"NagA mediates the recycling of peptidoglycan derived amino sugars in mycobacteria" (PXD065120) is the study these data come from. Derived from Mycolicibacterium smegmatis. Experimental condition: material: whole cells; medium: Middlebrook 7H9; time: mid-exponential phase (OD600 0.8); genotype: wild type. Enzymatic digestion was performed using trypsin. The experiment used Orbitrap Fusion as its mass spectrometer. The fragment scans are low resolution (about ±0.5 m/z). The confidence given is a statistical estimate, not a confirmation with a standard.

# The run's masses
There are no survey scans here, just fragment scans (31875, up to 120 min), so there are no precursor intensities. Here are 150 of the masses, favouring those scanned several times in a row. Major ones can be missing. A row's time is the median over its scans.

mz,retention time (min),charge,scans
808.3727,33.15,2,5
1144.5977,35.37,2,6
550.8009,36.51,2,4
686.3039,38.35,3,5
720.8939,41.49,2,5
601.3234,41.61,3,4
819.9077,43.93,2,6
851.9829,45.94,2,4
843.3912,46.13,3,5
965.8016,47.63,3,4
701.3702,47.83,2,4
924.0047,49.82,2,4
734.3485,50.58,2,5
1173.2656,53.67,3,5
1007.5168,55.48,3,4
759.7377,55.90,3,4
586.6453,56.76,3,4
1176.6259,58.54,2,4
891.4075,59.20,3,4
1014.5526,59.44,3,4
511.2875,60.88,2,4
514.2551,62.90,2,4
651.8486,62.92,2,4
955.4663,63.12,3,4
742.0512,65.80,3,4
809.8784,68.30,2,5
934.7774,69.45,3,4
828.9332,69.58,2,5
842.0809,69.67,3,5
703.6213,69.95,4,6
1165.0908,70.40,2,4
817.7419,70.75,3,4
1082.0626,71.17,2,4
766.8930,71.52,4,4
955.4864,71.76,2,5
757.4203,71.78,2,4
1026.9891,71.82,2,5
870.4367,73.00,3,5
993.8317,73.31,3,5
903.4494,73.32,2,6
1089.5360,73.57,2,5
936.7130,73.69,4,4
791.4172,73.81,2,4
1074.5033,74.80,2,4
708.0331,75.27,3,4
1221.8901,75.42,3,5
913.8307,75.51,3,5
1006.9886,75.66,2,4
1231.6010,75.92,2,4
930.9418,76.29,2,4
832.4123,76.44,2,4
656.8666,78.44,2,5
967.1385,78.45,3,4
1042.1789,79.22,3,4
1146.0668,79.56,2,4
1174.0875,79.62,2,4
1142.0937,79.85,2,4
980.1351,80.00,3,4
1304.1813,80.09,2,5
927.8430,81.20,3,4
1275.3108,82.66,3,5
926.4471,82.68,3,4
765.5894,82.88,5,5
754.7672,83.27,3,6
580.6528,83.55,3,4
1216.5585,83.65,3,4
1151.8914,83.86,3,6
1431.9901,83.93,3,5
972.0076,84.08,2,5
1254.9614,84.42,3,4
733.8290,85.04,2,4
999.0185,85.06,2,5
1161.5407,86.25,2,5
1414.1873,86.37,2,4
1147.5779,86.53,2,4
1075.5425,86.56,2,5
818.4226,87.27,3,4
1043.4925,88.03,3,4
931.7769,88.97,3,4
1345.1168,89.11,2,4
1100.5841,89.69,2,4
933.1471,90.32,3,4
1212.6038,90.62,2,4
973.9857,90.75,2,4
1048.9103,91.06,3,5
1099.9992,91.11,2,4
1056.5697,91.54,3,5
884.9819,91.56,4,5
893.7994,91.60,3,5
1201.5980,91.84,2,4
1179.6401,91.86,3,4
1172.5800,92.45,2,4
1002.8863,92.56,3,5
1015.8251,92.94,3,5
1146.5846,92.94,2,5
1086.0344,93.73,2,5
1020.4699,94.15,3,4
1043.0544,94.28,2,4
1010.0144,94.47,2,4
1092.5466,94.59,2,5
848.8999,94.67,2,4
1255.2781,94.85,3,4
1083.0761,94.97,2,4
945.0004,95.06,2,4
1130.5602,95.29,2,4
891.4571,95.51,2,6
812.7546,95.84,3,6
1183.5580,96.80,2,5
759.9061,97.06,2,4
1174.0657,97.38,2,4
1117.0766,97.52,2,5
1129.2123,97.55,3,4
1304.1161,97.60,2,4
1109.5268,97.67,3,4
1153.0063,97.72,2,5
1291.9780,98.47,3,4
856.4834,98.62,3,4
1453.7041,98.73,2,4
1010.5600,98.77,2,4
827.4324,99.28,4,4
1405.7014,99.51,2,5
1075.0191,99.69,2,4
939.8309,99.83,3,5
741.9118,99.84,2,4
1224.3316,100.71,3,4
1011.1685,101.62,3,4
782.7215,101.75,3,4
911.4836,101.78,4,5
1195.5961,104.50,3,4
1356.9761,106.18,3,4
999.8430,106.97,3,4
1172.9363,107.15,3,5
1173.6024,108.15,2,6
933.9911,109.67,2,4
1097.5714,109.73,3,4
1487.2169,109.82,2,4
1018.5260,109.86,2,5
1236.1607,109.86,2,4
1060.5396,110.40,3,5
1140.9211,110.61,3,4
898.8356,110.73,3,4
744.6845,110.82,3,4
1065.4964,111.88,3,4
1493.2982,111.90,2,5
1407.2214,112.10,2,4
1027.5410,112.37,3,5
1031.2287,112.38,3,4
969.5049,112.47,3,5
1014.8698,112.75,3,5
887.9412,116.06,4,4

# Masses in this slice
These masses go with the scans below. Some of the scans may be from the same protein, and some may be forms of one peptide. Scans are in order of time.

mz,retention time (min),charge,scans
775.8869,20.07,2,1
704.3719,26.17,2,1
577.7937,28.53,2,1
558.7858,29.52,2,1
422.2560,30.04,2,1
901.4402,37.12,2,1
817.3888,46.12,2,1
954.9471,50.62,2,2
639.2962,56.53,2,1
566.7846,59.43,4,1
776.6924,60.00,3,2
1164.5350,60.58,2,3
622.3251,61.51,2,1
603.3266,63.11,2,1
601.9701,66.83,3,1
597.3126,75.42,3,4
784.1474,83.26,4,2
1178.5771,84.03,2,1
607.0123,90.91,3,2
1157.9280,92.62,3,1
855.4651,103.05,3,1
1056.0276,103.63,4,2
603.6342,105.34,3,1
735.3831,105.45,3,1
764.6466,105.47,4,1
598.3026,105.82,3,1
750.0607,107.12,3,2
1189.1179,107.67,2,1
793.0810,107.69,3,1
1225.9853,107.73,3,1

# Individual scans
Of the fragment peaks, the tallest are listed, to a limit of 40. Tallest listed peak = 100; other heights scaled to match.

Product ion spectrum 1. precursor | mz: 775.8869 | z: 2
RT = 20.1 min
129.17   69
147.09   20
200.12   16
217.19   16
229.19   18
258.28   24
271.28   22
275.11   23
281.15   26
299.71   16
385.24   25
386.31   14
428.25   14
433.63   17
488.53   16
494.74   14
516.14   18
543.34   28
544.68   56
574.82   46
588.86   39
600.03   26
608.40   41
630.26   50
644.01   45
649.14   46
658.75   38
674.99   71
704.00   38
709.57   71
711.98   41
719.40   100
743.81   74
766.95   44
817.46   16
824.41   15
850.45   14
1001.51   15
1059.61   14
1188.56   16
Identified fragments: y1-18 = 129.17 | y1 = 147.09 | b2 = 200.12 | y2-17 = 258.28 | a3 = 271.28 | y2 = 275.11 | b3-18 = 281.15 | y3-18 = 385.24 | b4 = 428.25 | y4 = 516.14 | b10^2 = 574.82 | y12^2 = 711.98 | precursor-18^2 = 766.95
Leading candidate: KAVEQNAM(+15.99)M(+15.99)LQQK (99%)
From: 35 kDa protein (MSMEG_2695, A0QVU2)

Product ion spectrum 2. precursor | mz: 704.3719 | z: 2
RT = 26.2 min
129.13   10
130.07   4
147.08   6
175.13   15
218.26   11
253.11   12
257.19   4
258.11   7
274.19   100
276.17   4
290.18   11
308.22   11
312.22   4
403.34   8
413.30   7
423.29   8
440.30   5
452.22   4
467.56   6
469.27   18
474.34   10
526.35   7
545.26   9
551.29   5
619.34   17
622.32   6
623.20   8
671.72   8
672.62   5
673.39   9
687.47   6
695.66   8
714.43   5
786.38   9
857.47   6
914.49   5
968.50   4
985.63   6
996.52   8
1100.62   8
Identified fragments: y1-18 = 129.13 | y1 = 147.08 | y2 = 218.26 | b3-18 = 290.18 | b3 = 308.22 | y4 = 403.34 | b4 = 423.29 | y5 = 474.34 | y6 = 545.26 | b5 = 551.29 | y12^2 = 619.34 | b6 = 622.32 | y7 = 673.39 | y8 = 786.38 | y9 = 857.47 | y10-17 = 968.50 | y10 = 985.63 | y11 = 1100.62
Leading candidate: GLHDQALQAAGQAK (99%)
From: 35 kDa protein (MSMEG_2695, A0QVU2)

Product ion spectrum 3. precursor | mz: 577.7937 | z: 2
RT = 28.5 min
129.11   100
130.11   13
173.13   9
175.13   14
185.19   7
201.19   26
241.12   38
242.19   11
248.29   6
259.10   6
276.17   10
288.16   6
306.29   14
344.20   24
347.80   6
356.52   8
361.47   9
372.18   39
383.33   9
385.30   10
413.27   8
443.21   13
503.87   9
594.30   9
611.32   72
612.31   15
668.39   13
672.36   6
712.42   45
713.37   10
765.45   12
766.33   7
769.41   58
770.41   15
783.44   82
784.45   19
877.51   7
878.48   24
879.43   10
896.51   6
Identified fragments: y1 = 175.13 | b2-18 = 241.12 | y2 = 276.17 | y5^2 = 306.29 | a3 = 344.20 | y6-18^2 = 347.80 | b3 = 372.18 | y7-18^2 = 383.33 | y3 = 413.27 | b4 = 443.21 | y5-17 = 594.30 | y5 = 611.32 | y5+i = 612.31 | y6 = 712.42 | y6+i = 713.37 | y7-18 = 765.45 | y7 = 783.44 | y7+i = 784.45 | y8-18 = 878.48 | y8 = 896.51
Leading candidate: (+42.01)-TDIATPTHTR (99%)
From: Endoribonuclease L-PSP superfamily protein (MSMEG_1681, A0QT19)

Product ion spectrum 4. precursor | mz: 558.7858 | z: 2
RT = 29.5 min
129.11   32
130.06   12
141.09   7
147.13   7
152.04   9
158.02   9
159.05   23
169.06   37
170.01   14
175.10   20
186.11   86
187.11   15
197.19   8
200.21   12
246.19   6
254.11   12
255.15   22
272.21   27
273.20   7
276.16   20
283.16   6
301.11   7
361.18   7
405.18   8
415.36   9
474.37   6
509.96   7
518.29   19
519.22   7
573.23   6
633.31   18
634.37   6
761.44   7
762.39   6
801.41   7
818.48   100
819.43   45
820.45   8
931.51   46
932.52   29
Identified fragments: a2 or y1-17 = 158.02 | b2-17 = 169.06 | y1 = 175.10 | b2 = 186.11 | y2 = 276.16 | y3 = 405.18 | y4 = 518.29 | y4+i = 519.22 | y5 = 633.31 | y5+i = 634.37 | y6 = 761.44 | y7-17 = 801.41 | y7 = 818.48 | y7+i = 819.43 | y8 = 931.51 | y8+i = 932.52
Leading candidate: GQIGQDLETR (99%)
From: Endoribonuclease L-PSP superfamily protein (MSMEG_1681, A0QT19)

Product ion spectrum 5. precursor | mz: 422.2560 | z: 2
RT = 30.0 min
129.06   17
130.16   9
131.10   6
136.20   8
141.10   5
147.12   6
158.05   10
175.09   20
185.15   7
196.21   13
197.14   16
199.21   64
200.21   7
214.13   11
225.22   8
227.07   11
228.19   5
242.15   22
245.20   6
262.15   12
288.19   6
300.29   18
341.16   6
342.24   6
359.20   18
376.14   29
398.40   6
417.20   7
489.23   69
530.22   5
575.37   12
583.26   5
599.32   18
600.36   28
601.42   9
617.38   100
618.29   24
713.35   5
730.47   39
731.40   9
Identified fragments: y1-17 = 158.05 | y1 = 175.09 | a2 = 199.21 | b2 = 227.07 | y2 = 262.15 | y5-18^2 = 300.29 | y3-17 = 359.20 | y3 = 376.14 | y4 = 489.23 | y5-18 = 599.32 | y5-17 = 600.36 | y5-17+i = 601.42 | y5 = 617.38 | y5+i = 618.29 | y6-17 = 713.35 | y6 = 730.47 | y6+i = 731.40
Leading candidate: ILQINSR (99%)
From: Lysozyme C (LYZ, P00698, Gallus gallus), a common contaminant

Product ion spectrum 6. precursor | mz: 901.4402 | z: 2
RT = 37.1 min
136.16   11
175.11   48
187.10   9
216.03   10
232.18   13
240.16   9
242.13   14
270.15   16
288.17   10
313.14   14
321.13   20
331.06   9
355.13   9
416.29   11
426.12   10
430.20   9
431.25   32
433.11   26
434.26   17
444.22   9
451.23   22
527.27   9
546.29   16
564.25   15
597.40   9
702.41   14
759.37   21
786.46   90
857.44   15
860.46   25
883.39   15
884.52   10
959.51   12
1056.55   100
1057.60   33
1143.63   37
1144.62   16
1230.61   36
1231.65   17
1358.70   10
Identified fragments: y1 = 175.11 | b2 = 187.10 | a3 = 216.03 | y2 = 232.18 | b4-18 = 313.14 | b4 = 331.06 | a5 = 416.29 | b5-18 = 426.12 | y4 = 431.25 | b5 = 444.22 | y5 = 546.29 | y7 = 702.41 | y8 = 759.37 | y9 = 860.46 | y10 = 959.51 | y11 = 1056.55 | y11+i = 1057.60 | y12 = 1143.63 | y12+i = 1144.62 | y13 = 1230.61 | y13+i = 1231.65 | y14 = 1358.70
Leading candidate: ADGSLQSSPVTGGVDAQGR (99%)
From: Pyridoxamine 5'-phosphate oxidase-related FMN-binding protein (MSMEI_6313, I7GGH2)

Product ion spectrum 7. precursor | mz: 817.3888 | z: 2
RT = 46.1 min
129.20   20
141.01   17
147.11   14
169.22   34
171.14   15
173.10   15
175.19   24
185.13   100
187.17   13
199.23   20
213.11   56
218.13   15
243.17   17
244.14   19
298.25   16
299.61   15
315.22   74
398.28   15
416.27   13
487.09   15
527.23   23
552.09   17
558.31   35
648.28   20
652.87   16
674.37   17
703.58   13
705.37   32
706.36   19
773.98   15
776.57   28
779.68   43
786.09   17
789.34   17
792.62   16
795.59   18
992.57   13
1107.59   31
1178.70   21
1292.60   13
Identified fragments: y1-18 = 129.20 | y1 = 147.11 | a2 = 185.13 | b2 = 213.11 | y2 = 218.13 | y3-17 = 298.25 | y3 = 315.22 | y5 = 487.09 | b5 = 527.23 | y6 = 558.31 | y7 = 705.37 | y7+i = 706.36 | y8 = 776.57 | y10 = 992.57 | y11 = 1107.59 | y12 = 1178.70 | y13 = 1292.60
Leading candidate: VLENADDTAFAGDPAK (99%)
From: Short-chain dehydrogenase/reductase SDR (MSMEI_3370, I7FM94)

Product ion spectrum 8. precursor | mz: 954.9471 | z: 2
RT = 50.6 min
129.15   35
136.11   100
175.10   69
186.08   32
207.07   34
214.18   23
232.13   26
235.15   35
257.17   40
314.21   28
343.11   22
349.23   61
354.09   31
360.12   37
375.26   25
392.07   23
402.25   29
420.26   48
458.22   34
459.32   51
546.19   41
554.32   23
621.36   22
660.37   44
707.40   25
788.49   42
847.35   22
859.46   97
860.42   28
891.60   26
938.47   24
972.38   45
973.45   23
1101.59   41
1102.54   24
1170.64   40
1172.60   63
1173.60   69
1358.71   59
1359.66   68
Identified fragments: y1 = 175.10 | a2 = 207.07 | y2-18 = 214.18 | y2 = 232.13 | b2 = 235.15 | y3-17 = 343.11 | b3 = 349.23 | y3 = 360.12 | a4 = 392.07 | b4-18 = 402.25 | b4 = 420.26 | y4 = 459.32 | y5 = 546.19 | y6 = 660.37 | y7 = 788.49 | y8 = 859.46 | y8+i = 860.42 | y9 = 972.38 | y9+i = 973.45 | y10 = 1101.59 | y10+i = 1102.54 | y11 = 1172.60 | y13 = 1358.71
Leading candidate: YANAMGEAELAQNSVQGR (99%)
From: 35 kDa protein (MSMEG_2695, A0QVU2)

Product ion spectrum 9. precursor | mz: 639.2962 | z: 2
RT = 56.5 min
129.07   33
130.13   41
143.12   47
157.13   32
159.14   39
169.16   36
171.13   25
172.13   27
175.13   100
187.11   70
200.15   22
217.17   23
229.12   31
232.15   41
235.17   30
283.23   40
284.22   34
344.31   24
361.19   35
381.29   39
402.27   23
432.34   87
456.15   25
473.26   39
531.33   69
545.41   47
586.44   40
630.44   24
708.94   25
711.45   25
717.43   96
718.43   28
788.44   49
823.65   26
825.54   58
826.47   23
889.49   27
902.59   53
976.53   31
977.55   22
Identified fragments: y1-18 = 157.13 | immonium W = 159.14 | b2 = 172.13 | y1 = 175.13 | b3 = 229.12 | y2 = 361.19 | y3 = 432.34 | y4 = 531.33 | precursor-18^2 = 630.44 | y5 = 717.43 | y5+i = 718.43 | y6 = 788.44 | y7 = 902.59
Leading candidate: GNGM(+15.99)NAWVAWR (99%)
From: Lysozyme C (LYZ, P00698, Gallus gallus), a common contaminant

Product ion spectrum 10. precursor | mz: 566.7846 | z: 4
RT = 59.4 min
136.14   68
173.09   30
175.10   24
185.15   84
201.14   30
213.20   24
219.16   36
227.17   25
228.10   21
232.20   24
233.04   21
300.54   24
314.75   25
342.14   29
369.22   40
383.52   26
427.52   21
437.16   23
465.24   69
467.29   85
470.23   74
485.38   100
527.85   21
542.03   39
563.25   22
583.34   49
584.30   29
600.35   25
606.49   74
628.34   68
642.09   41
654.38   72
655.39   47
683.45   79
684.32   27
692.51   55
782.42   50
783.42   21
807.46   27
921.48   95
Identified fragments: immonium Y = 136.14 | y1 = 175.10 | y3^2 = 185.15 | y2 = 232.20 | b5^2 = 314.75 | y3 = 369.22 | b4 = 465.24 | y4 = 470.23 | b8^2 = 485.38 | b9^2 = 542.03 | y5 = 583.34 | a5 = 600.35 | b10^2 = 606.49 | b5 = 628.34 | b11^2 = 642.09 | y6 = 654.38 | b12-18^2 = 683.45 | b12^2 = 692.51 | y7 = 782.42 | y7+i = 783.42
Leading candidate: GRNHYPEDIEATVQAITHGR (99%)
From: Acyl-CoA synthase (fadD28, Q2M5K3)

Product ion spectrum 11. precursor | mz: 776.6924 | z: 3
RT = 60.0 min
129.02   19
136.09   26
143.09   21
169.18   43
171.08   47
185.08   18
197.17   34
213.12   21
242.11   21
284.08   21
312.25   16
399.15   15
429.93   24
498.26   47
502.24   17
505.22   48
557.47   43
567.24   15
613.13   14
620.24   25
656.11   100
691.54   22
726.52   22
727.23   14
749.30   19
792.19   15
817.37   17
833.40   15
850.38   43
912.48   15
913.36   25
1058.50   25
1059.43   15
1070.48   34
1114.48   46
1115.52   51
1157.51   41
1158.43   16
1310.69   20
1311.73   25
Identified fragments: immonium Y = 136.09 | b2 = 185.08 | b8^2 = 429.93 | y5 = 505.22 | b5 = 557.47 | y6 = 620.24 | y13-18^2 = 691.54 | y7 = 749.30 | y8-17 = 833.40 | y8 = 850.38 | b17^2 or b9-17 = 912.48 | b10 = 1058.50 | b10+i = 1059.43 | y10 = 1070.48 | y11 = 1157.51 | y11+i = 1158.43
Leading candidate: ALKEDPGFAEISGYTEDSGEGR (90%)
From: 6-phosphogluconate dehydrogenase, decarboxylating (MSMEG_0002, A0QND7)

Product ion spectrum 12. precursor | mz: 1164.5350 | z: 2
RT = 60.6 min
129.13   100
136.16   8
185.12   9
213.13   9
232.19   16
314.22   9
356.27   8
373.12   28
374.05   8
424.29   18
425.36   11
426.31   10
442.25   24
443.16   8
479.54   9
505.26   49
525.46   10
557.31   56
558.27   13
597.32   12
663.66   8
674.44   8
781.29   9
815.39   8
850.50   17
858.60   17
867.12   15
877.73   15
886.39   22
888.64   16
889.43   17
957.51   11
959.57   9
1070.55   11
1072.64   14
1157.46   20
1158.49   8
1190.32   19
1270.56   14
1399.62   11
Same neutral mass as scan 11, at another charge. Shared peaks include scan 11's b2, b5, y5, y8, y10 and y11.
Identified fragments: immonium Y = 136.16 | b2 = 185.12 | y2 = 232.19 | b4-18 = 424.29 | b4 = 442.25 | b4+i = 443.16 | y5 = 505.26 | b5 = 557.31 | b5+i = 558.27 | y8 = 850.50 | b8 = 858.60 | y17^2 = 886.39 | y10 = 1070.55 | y20^2 = 1072.64 | y11 = 1157.46 | y11+i = 1158.49 | y12 = 1270.56 | y13 = 1399.62
Leading candidate: ALKEDPGFAEISGYTEDSGEGR (99%)
From: 6-phosphogluconate dehydrogenase, decarboxylating (MSMEG_0002, A0QND7)

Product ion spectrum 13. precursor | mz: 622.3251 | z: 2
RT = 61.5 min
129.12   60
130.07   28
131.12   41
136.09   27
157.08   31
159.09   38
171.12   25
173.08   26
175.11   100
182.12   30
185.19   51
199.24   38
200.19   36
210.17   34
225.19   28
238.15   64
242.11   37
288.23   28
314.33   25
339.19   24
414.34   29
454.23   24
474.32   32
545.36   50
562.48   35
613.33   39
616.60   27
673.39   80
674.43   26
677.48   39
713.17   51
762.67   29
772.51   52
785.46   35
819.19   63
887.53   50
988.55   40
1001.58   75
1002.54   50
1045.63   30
Identified fragments: y1-18 = 157.08 | a2 = 159.09 | y1 = 175.11 | y2 or b3 = 288.23 | precursor-18^2 = 613.33 | y7 = 819.19
Leading candidate: DATHELAAFLR (20%); or AGLMHSKC(+57.02)ALR (10%); or something unlisted (70%)
The fragments do not clearly separate these candidates.
From: DNA-binding protein (MSMEI_1265, I7G3J7), if the peptide is right

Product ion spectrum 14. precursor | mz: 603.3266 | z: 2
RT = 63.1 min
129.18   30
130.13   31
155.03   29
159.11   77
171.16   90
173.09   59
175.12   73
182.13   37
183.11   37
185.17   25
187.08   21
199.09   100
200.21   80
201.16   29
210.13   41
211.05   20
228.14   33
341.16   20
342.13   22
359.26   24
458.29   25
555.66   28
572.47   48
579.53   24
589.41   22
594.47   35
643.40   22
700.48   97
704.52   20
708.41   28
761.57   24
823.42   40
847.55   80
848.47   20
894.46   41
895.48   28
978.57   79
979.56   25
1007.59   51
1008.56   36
Identified fragments: y1 = 175.12 | b2-18 = 210.13 | b2 = 228.14 | b3-18 or y3-18 = 341.16 | b3-17 = 342.13 | b3 or y3 = 359.26 | y6 = 572.47 | precursor-18^2 = 594.47 | y7 = 643.40 | y8 = 700.48 | y9 = 847.55 | y9+i = 848.47 | y10 = 978.57 | y10+i = 979.56
Leading candidate: QVMFGAAAAALR (99%)
From: Enoyl-CoA hydratase/isomerase (MSMEI_6380, I7GFX0)

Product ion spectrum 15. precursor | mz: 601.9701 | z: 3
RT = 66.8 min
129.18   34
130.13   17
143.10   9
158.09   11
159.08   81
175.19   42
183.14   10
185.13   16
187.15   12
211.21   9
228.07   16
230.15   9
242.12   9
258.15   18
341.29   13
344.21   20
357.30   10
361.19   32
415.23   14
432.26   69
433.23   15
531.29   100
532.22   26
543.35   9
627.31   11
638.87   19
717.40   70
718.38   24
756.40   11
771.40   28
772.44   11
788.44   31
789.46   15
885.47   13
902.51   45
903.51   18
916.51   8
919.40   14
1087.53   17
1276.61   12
Relative to scan 9, this peptide measures about 526.31 Da heavier. Shared peaks include scan 9's y1, y2, y3, y4, y5 and y6.
Identified fragments: y1-17 = 158.09 | immonium W = 159.08 | y1 = 175.19 | b2 = 242.12 | b3 = 341.29 | y2-17 = 344.21 | y2 = 361.19 | y3-17 = 415.23 | y3 = 432.26 | y3+i = 433.23 | y4 = 531.29 | y4+i = 532.22 | b5 = 543.35 | y5 = 717.40 | y5+i = 718.38 | b8 = 771.40 | b8+i = 772.44 | y6 = 788.44 | y6+i = 789.46 | y7-17 or b9-17 = 885.47 | y7 or b9 = 902.51 | b11 = 1087.53
Leading candidate: KIVSDGNGMNAWVAWR (99%)
From: Lysozyme C (LYZ, P00698, Gallus gallus), a common contaminant

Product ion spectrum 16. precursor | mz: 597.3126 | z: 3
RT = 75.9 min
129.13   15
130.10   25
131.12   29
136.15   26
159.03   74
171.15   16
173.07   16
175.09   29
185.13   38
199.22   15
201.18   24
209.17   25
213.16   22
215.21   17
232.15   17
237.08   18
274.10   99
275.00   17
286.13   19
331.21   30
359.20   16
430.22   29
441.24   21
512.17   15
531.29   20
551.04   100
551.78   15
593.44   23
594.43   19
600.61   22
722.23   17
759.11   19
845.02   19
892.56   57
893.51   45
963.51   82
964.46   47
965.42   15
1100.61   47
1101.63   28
Identified fragments: a2 = 131.12 | immonium Y = 136.15 | b2 = 159.03 | y1 = 175.09 | y2-17 = 215.21 | y2 = 232.15 | b3 = 274.10 | y3 = 331.21 | a4 = 359.20 | y4 = 430.22 | y10^2 = 551.04 | y5 = 593.44 | y11^2 = 600.61 | y14^2 = 759.11 | y16^2 = 845.02 | y8 = 892.56 | y9 = 963.51 | y9+i = 964.46 | y10 = 1100.61 | y10+i = 1101.63
Leading candidate: TGDLGFVHAGELYVVGR (99%)
From: Acyl-CoA synthase (fadD28, Q2M5K3)

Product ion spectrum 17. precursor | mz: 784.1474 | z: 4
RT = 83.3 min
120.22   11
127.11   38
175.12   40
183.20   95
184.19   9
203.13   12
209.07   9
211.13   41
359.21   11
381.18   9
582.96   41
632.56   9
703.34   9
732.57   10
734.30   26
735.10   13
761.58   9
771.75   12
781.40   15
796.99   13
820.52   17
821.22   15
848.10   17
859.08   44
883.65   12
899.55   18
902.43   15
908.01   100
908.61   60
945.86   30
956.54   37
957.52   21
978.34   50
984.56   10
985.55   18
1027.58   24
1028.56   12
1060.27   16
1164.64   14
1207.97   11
Identified fragments: immonium F = 120.22 | a2 = 175.12 | b2 = 203.13 | y3 = 381.18 | y12^2 = 582.96 | y13^2 = 632.56 | y7 = 703.34 | y15^2 = 734.30 | y24^3 = 796.99 | y25^3 = 820.52 | y26^3 = 859.08 | y9 = 899.55 | y27^3 = 908.01 | y28^3 = 945.86 | y10 = 956.54 | y10+i = 957.52 | b19^2 = 985.55 | y11 = 1027.58 | y11+i = 1028.56 | y22^2 = 1060.27 | y12 = 1164.64
Leading candidate: AMPIFDALRPPGDVADGFVHAGPVGAGHYAK (99%)
From: 6-phosphogluconate dehydrogenase, decarboxylating (MSMEG_0002, A0QND7)

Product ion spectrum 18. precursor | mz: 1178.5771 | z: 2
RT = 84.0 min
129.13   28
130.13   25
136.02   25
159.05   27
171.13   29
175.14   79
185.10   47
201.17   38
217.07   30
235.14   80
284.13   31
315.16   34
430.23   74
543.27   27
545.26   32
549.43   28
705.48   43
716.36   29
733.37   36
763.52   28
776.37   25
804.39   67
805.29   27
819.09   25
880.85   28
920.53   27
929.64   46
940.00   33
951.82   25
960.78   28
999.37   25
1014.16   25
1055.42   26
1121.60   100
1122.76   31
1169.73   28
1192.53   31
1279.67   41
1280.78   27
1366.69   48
Identified fragments: immonium W = 159.05 | y1 = 175.14 | b2 = 185.10 | y4 = 430.23 | y5 = 545.26 | b7-17 = 716.36 | b7 = 733.37 | y7 = 763.52 | a8 = 776.37 | b8 = 804.39 | b8+i = 805.29 | y16^2 = 880.85 | y17-18^2 = 920.53 | y17^2 = 929.64 | y10 = 1121.60 | y10+i = 1122.76 | precursor-18^2 = 1169.73 | y11 = 1192.53 | y12 = 1279.67 | y12+i = 1280.78 | y13 = 1366.69
Leading candidate: ALAENPHAWSSAPNFAFDLAAR (99%)
From: Acyl-CoA synthase (fadD28, Q2M5K3)

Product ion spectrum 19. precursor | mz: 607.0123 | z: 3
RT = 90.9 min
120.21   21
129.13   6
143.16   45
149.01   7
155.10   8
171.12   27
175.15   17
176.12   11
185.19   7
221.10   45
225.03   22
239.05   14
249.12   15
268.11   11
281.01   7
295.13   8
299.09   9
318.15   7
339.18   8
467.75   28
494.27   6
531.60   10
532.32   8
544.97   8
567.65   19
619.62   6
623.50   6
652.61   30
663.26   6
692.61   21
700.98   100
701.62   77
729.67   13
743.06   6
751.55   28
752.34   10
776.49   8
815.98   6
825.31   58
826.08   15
Identified fragments: immonium F = 120.21 | a2 = 143.16 | b2 = 171.12 | y1 = 175.15 | b3 = 318.15 | y13^3 = 467.75 | y3 = 494.27 | y10^2 = 567.65 | y4 = 623.50 | y12^2 = 652.61 | y13^2 = 700.98 | y14^2 = 751.55 | y6-17 = 776.49 | y15-18^2 = 815.98 | y15^2 = 825.31
Leading candidate: AVFTPGLAGLVLGEYRR (99%)
From: DNA-binding response regulator, LuxR family protein (MSMEG_3240, A0QXB5)

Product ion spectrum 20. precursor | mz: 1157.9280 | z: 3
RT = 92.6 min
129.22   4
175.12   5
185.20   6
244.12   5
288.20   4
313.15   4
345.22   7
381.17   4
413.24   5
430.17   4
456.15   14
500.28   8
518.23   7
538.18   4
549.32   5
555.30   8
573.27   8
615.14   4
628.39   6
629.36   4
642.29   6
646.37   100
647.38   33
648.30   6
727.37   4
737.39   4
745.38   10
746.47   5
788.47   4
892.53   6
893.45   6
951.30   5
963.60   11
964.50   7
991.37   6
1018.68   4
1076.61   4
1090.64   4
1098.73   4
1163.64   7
Identified fragments: y1 = 175.12 | b2 = 185.20 | y2 = 288.20 | y4-18 = 500.28 | y4 = 518.23 | y6-18 = 628.39 | y6 = 646.37 | y9 = 963.60 | y9+i = 964.50
Leading candidate: ALYAEVLEQLAYGAENAVWRNFFLGGATELR (90%)
From: Linear primary-alkylsulfatase (MSMEG_6339, A0R5W9)

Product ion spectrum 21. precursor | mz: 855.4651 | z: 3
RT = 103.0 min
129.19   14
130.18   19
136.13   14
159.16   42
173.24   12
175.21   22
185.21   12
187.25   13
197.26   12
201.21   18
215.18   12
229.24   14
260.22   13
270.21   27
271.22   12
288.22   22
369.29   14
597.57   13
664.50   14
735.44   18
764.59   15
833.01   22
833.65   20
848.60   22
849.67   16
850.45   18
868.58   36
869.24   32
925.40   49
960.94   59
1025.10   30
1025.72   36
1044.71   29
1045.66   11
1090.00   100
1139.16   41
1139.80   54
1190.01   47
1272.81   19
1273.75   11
Identified fragments: immonium W = 159.16 | y1 = 175.21 | y3^2 = 197.26 | y2-17 = 229.24 | a2 = 260.22 | b2-18 = 270.21 | b2 = 288.22 | b3-18 = 369.29 | b10^2 = 597.57 | y6 = 664.50 | y7 = 735.44 | y14^2 = 764.59 | y15^2 = 833.01 | y8 = 848.60 | y16^2 = 868.58 | y17^2 = 925.40 | y18^2 = 960.94 | y19^2 = 1025.10 | y10 = 1044.71 | y10+i = 1045.66 | y20^2 = 1090.00 | y21^2 = 1139.16 | y22^2 = 1190.01 | y12 = 1272.81 | y12+i = 1273.75
Leading candidate: WTVEEAIAHRVPMPVIAASLFAR (99%)
From: 6-phosphogluconate dehydrogenase, decarboxylating (MSMEG_0002, A0QND7)

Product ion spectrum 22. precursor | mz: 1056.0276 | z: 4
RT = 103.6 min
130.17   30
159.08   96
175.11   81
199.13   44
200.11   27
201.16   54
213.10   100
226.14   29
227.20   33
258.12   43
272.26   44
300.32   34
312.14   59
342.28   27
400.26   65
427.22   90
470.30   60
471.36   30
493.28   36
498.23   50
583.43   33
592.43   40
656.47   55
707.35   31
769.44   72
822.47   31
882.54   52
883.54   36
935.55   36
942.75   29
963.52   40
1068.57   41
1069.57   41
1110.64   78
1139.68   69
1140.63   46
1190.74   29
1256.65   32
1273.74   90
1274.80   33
Identified fragments: immonium W = 159.08 | y1 = 175.11 | a2 = 199.13 | b2 = 227.20 | y4 = 470.30 | b4 = 493.28 | b5 = 592.43 | y5 = 656.47 | b6 = 707.35 | y6 = 769.44 | b7 = 822.47 | y7 = 882.54 | y7+i = 883.54 | b8 = 935.55 | y8 = 1068.57 | y9 = 1139.68 | y9+i = 1140.63 | b11-18 = 1190.74
Leading candidate: LIEHVDDLTDGLTEEVSSYRPTPEANSIAWLLWHSAR (90%)
From: Chorismate synthase (MSMEG_0887, A0QQV2)

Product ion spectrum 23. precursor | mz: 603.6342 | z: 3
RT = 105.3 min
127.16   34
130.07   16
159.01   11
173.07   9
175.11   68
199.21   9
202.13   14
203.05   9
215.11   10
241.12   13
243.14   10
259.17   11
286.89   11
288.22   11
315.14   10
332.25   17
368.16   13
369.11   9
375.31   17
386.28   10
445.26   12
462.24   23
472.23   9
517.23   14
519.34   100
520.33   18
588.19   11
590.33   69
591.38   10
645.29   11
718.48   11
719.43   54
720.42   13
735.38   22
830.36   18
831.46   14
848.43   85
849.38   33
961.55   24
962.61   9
Identified fragments: y1 = 175.11 | y2 = 288.22 | y3 = 375.31 | y4-17 = 445.26 | y4 = 462.24 | b9-18^2 or y9-18^2 = 472.23 | b5 = 517.23 | y5 = 519.34 | y5+i = 520.33 | b6 = 588.19 | y6 = 590.33 | y6+i = 591.38 | y7 = 719.43 | y7+i = 720.42 | b7 = 735.38 | y8 or b8 = 848.43 | y9 or b9 = 961.55
Leading candidate: AMSNIAM(+15.99)LLEEAGSSLR (99%)
From: Endoribonuclease L-PSP superfamily protein (MSMEG_1681, A0QT19)

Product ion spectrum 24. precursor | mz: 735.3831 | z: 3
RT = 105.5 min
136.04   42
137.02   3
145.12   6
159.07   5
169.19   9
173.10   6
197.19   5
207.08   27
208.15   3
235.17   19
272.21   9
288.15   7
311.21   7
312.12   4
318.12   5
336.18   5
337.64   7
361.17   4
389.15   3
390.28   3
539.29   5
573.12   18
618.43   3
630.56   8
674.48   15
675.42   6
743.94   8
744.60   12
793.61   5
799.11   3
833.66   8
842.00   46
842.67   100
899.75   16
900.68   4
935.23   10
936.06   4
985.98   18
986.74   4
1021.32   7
Identified fragments: immonium Y = 136.04 | a2 = 207.08 | b2 = 235.17 | y2 = 272.21 | b3-18 = 318.12 | b3 = 336.18 | b4-18 = 389.15 | y9^2 = 573.12 | y10^2 = 630.56 | y5 = 674.48 | y5+i = 675.42 | y12^2 = 743.94 | y13^2 = 793.61 | y14^2 = 842.00 | y15^2 = 899.75 | y16^2 = 935.23 | y17^2 = 985.98 | y18^2 = 1021.32
Leading candidate: YATADPVNLDELLDFVRPR (99%)
From: Pyridoxamine 5'-phosphate oxidase-related FMN-binding protein (MSMEI_6313, I7GGH2)

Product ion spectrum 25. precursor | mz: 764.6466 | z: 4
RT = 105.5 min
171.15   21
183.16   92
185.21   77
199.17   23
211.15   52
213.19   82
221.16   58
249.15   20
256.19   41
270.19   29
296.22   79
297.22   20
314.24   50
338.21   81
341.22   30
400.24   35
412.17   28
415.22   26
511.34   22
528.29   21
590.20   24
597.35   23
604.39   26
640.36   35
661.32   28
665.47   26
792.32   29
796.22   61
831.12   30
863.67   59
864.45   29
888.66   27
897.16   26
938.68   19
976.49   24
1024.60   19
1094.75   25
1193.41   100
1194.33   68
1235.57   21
Identified fragments: a2 = 185.21 | b2 = 213.19 | b3-18 = 296.22 | b3 = 314.24 | y2 = 338.21 | y15^3 = 528.29 | y4 = 590.20 | y5 = 661.32 | y6 = 792.32 | y17^2 = 888.66 | y8 = 976.49 | y24^2 = 1193.41 | y11 = 1235.57
Leading candidate: VLTFPLPTAAAVVGHAFGAGAMLAMAHDYR (90%)
From: Enoyl-CoA hydratase/isomerase (MSMEI_6380, I7GFX0)

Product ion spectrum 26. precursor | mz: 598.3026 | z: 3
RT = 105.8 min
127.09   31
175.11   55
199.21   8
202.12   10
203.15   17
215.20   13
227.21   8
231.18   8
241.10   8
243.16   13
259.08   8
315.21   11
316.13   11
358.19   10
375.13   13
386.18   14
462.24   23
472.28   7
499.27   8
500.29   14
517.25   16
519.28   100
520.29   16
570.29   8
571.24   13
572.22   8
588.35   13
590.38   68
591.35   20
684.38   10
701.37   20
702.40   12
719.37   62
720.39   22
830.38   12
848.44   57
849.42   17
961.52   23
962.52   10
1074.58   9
Relative to scan 23, the neutral mass is about 15.99 Da lighter. Recurring here: that scan's b5, b6, y1, y3, y4, y5 and y6.
Identified fragments: y1 = 175.11 | b2 = 203.15 | y3-17 = 358.19 | y3 = 375.13 | b4-18 = 386.18 | y4 = 462.24 | y9-18^2 = 472.28 | b5-18 = 499.27 | b5-17 = 500.29 | b5 = 517.25 | y5 = 519.28 | y5+i = 520.29 | b6-18 = 570.29 | b6-17 = 571.24 | b6 = 588.35 | y6 = 590.38 | y6+i = 591.35 | b7-18 or y7-18 = 701.37 | y7 or b7 = 719.37 | y8-18 = 830.38 | y8 = 848.44 | y8+i = 849.42 | y9 = 961.52 | y9+i = 962.52 | y10 or b10 = 1074.58
Leading candidate: AMSNIAMLLEEAGSSLR (99%)
From: Endoribonuclease L-PSP superfamily protein (MSMEG_1681, A0QT19)

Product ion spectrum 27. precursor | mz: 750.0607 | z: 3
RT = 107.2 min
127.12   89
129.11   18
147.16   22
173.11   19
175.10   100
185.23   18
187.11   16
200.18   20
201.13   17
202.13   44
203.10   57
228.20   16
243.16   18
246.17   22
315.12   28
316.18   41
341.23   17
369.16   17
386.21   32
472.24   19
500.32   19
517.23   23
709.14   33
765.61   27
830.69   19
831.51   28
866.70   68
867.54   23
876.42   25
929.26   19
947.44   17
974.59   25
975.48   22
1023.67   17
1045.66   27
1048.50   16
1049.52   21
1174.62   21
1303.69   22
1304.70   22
Against scan 26, the neutral mass is about 455.27 Da heavier. Shared peaks include scan 26's b2 and b5. Moved by the same mass: that scan's y5 to 974.59 (y9 here), y6 to 1045.66 (y10 here), y8 to 1303.69 (y12 here).
Identified fragments: y1-18 = 129.11 | y1 = 147.16 | a2 = 175.10 | b2 = 203.10 | y2-18 = 228.20 | y2 = 246.17 | y5^2 = 316.18 | y3-18 = 341.23 | b4-18 or y11-18^3 = 386.21 | b5-17 = 500.32 | b5 = 517.23 | y13^2 = 709.14 | y14^2 = 765.61 | y7 or y15^2 = 830.69 | y16^2 = 866.70 | y9 = 974.59 | y19^2 = 1023.67 | y10 = 1045.66 | y11 = 1174.62 | y12 = 1303.69 | y12+i = 1304.70
Leading candidate: AMSNIAMLLEEAGSSLRDIVK (99%)
From: Endoribonuclease L-PSP superfamily protein (MSMEG_1681, A0QT19)

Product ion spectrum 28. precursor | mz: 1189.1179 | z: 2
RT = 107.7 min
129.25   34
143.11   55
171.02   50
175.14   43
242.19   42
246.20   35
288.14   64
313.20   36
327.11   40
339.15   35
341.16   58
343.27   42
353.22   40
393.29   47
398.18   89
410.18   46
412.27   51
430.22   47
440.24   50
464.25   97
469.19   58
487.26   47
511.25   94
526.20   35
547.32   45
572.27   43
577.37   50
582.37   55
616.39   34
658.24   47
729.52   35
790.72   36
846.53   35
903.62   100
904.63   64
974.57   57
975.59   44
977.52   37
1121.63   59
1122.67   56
Identified fragments: b2 = 143.11 | y2 = 246.20 | b4-18 = 341.16 | y3 = 393.29 | b5 = 430.22 | y4 = 464.25 | b6-18 = 469.19 | b6 = 487.26 | y5 = 577.37 | y8 = 846.53 | y9 = 903.62 | y9+i = 904.63 | y10 = 974.57 | y10+i = 975.59 | y11 = 1121.63
Leading candidate: AASEAGIEGLDELFAGPTAIAFVK (99%)
From: Large ribosomal subunit protein uL10 (rplJ, A0QS62)

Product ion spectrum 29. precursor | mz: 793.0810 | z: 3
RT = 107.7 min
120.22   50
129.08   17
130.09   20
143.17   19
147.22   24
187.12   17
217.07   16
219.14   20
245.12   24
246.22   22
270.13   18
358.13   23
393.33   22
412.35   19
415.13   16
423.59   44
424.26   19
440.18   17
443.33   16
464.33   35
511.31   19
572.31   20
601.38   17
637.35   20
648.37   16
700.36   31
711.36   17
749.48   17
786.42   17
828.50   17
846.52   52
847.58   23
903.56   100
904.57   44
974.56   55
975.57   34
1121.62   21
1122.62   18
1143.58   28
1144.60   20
Same neutral mass as scan 28, in a different charge state and at about the same time. Shared peaks include that scan's b2, y2, y3, y4, y8, y9, y10 and y11.
Identified fragments: immonium F = 120.22 | y1-18 = 129.08 | y1-17 = 130.09 | b2 = 143.17 | y1 = 147.22 | y2 = 246.22 | y3 = 393.33 | y4 = 464.33 | b12^2 or a7 = 572.31 | y6 = 648.37 | b8-18 = 711.36 | y7 = 749.48 | b9 = 786.42 | y8-18 = 828.50 | y8 = 846.52 | y8+i = 847.58 | y9 = 903.56 | y9+i = 904.57 | y10 = 974.56 | y10+i = 975.57 | y11 = 1121.62 | y11+i = 1122.62 | b12 = 1143.58 | b12+i = 1144.60
Leading candidate: AASEAGIEGLDELFAGPTAIAFVK (99%)
From: Large ribosomal subunit protein uL10 (rplJ, A0QS62)

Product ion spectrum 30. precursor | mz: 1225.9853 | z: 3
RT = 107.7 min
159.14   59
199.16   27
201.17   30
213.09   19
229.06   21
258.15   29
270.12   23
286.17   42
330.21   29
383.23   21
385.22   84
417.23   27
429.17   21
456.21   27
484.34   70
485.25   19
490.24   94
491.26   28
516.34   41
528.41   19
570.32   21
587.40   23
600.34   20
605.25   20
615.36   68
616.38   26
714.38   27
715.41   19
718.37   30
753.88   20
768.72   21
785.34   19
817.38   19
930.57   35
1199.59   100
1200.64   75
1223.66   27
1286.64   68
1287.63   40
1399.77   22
Identified fragments: immonium W = 159.14 | b2 = 199.16 | b3 = 385.22 | a4 = 456.21 | b4 = 484.34 | b4+i = 485.25 | y5 = 490.24 | y5+i = 491.26 | a5 or y6-18 = 587.40 | y12^2 = 600.34 | y6 = 605.25 | b5 = 615.36 | b5+i = 616.38 | b6 = 714.38 | y7 = 718.37 | y8 = 817.38 | y9 = 930.57 | y12 = 1199.59 | y12+i = 1200.64 | y13 = 1286.64 | y13+i = 1287.63 | y14 = 1399.77
Leading candidate: VVWVMVPSGTITHSTIVELAGVLSPGDLVIDGGNSR (90%)
From: 6-phosphogluconate dehydrogenase, decarboxylating (MSMEG_0002, A0QND7)

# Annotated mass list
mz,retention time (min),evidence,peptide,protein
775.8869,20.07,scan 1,KAVEQNAM(+15.99)M(+15.99)LQQK,35 kDa protein (A0QVU2)
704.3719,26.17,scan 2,GLHDQALQAAGQAK,35 kDa protein (A0QVU2)
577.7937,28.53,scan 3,(+42.01)-TDIATPTHTR,Endoribonuclease L-PSP superfamily protein (A0QT19)
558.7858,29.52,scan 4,GQIGQDLETR,Endoribonuclease L-PSP superfamily protein (A0QT19)
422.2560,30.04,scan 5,ILQINSR,"LYZ of Gallus gallus, a contaminant"
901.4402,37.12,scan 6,ADGSLQSSPVTGGVDAQGR,Pyridoxamine 5'-phosphate oxidase-related FMN-binding protein (I7GGH2)
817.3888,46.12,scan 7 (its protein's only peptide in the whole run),VLENADDTAFAGDPAK,Short-chain dehydrogenase/reductase SDR (I7FM94) (rests on one peptide)
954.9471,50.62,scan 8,YANAMGEAELAQNSVQGR,35 kDa protein (A0QVU2)
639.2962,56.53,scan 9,GNGM(+15.99)NAWVAWR,"LYZ of Gallus gallus, a contaminant"
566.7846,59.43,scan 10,GRNHYPEDIEATVQAITHGR,fadD28
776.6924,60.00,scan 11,ALKEDPGFAEISGYTEDSGEGR,"6-phosphogluconate dehydrogenase, decarboxylating (A0QND7)"
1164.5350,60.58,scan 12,ALKEDPGFAEISGYTEDSGEGR,"6-phosphogluconate dehydrogenase, decarboxylating (A0QND7)"
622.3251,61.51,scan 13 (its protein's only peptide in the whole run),DATHELAAFLR (only a guess),"DNA-binding protein (I7G3J7), if the peptide is right (rests on one peptide)"
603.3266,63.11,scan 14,QVMFGAAAAALR,Enoyl-CoA hydratase/isomerase (I7GFX0)
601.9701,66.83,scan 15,KIVSDGNGMNAWVAWR,"LYZ of Gallus gallus, a contaminant"
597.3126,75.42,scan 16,TGDLGFVHAGELYVVGR,fadD28
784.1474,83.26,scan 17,AMPIFDALRPPGDVADGFVHAGPVGAGHYAK,"6-phosphogluconate dehydrogenase, decarboxylating (A0QND7)"
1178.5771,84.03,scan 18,ALAENPHAWSSAPNFAFDLAAR,fadD28
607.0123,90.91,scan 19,AVFTPGLAGLVLGEYRR,"DNA-binding response regulator, LuxR family protein (A0QXB5)"
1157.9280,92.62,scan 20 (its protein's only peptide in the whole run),ALYAEVLEQLAYGAENAVWRNFFLGGATELR,Linear primary-alkylsulfatase (A0R5W9) (rests on one peptide)
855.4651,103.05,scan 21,WTVEEAIAHRVPMPVIAASLFAR,"6-phosphogluconate dehydrogenase, decarboxylating (A0QND7)"
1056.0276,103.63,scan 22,LIEHVDDLTDGLTEEVSSYRPTPEANSIAWLLWHSAR,Chorismate synthase (A0QQV2)
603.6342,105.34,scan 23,AMSNIAM(+15.99)LLEEAGSSLR,Endoribonuclease L-PSP superfamily protein (A0QT19)
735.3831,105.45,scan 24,YATADPVNLDELLDFVRPR,Pyridoxamine 5'-phosphate oxidase-related FMN-binding protein (I7GGH2)
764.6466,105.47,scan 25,VLTFPLPTAAAVVGHAFGAGAMLAMAHDYR,Enoyl-CoA hydratase/isomerase (I7GFX0)
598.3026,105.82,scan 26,AMSNIAMLLEEAGSSLR,Endoribonuclease L-PSP superfamily protein (A0QT19)
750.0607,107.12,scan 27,AMSNIAMLLEEAGSSLRDIVK,Endoribonuclease L-PSP superfamily protein (A0QT19)
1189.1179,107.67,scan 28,AASEAGIEGLDELFAGPTAIAFVK,rplJ
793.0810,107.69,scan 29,AASEAGIEGLDELFAGPTAIAFVK,rplJ
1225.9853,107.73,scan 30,VVWVMVPSGTITHSTIVELAGVLSPGDLVIDGGNSR,"6-phosphogluconate dehydrogenase, decarboxylating (A0QND7)"

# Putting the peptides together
- Scans 1, 2 and 8: 3 peptides of 35 kDa protein (MSMEG_2695, A0QVU2). These scans cover residues 121-147 and 197-214 of its 279 residues.
- Scans 3, 4, 23, 26 and 27: 4 peptides of Endoribonuclease L-PSP superfamily protein (MSMEG_1681, A0QT19). These scans cover residues 4-13, 46-55 and 70-90 of its 147 residues.
- Scans 5, 9 and 15: 3 peptides of Lysozyme C (LYZ, P00698, Gallus gallus), a common contaminant. These scans cover residues 73-79 and 115-130 of its 147 residues.
- Scans 6 and 24: 2 peptides of Pyridoxamine 5'-phosphate oxidase-related FMN-binding protein (MSMEI_6313, I7GGH2). These scans cover residues 5-23 and 33-51 of its 151 residues.
- Scans 10, 16 and 18: 3 peptides of Acyl-CoA synthase (fadD28, Q2M5K3). These scans cover residues 248-269, 434-450 and 459-478 of its 569 residues.
- Scans 11, 12, 17, 21 and 30: 4 peptides of 6-phosphogluconate dehydrogenase, decarboxylating (MSMEG_0002, A0QND7). These scans cover residues 53-88, 136-166 and 220-264 of its 297 residues.
- Scans 14 and 25: 2 peptides of Enoyl-CoA hydratase/isomerase (MSMEI_6380, I7GFX0). These scans cover residues 85-114 and 205-216 of its 218 residues.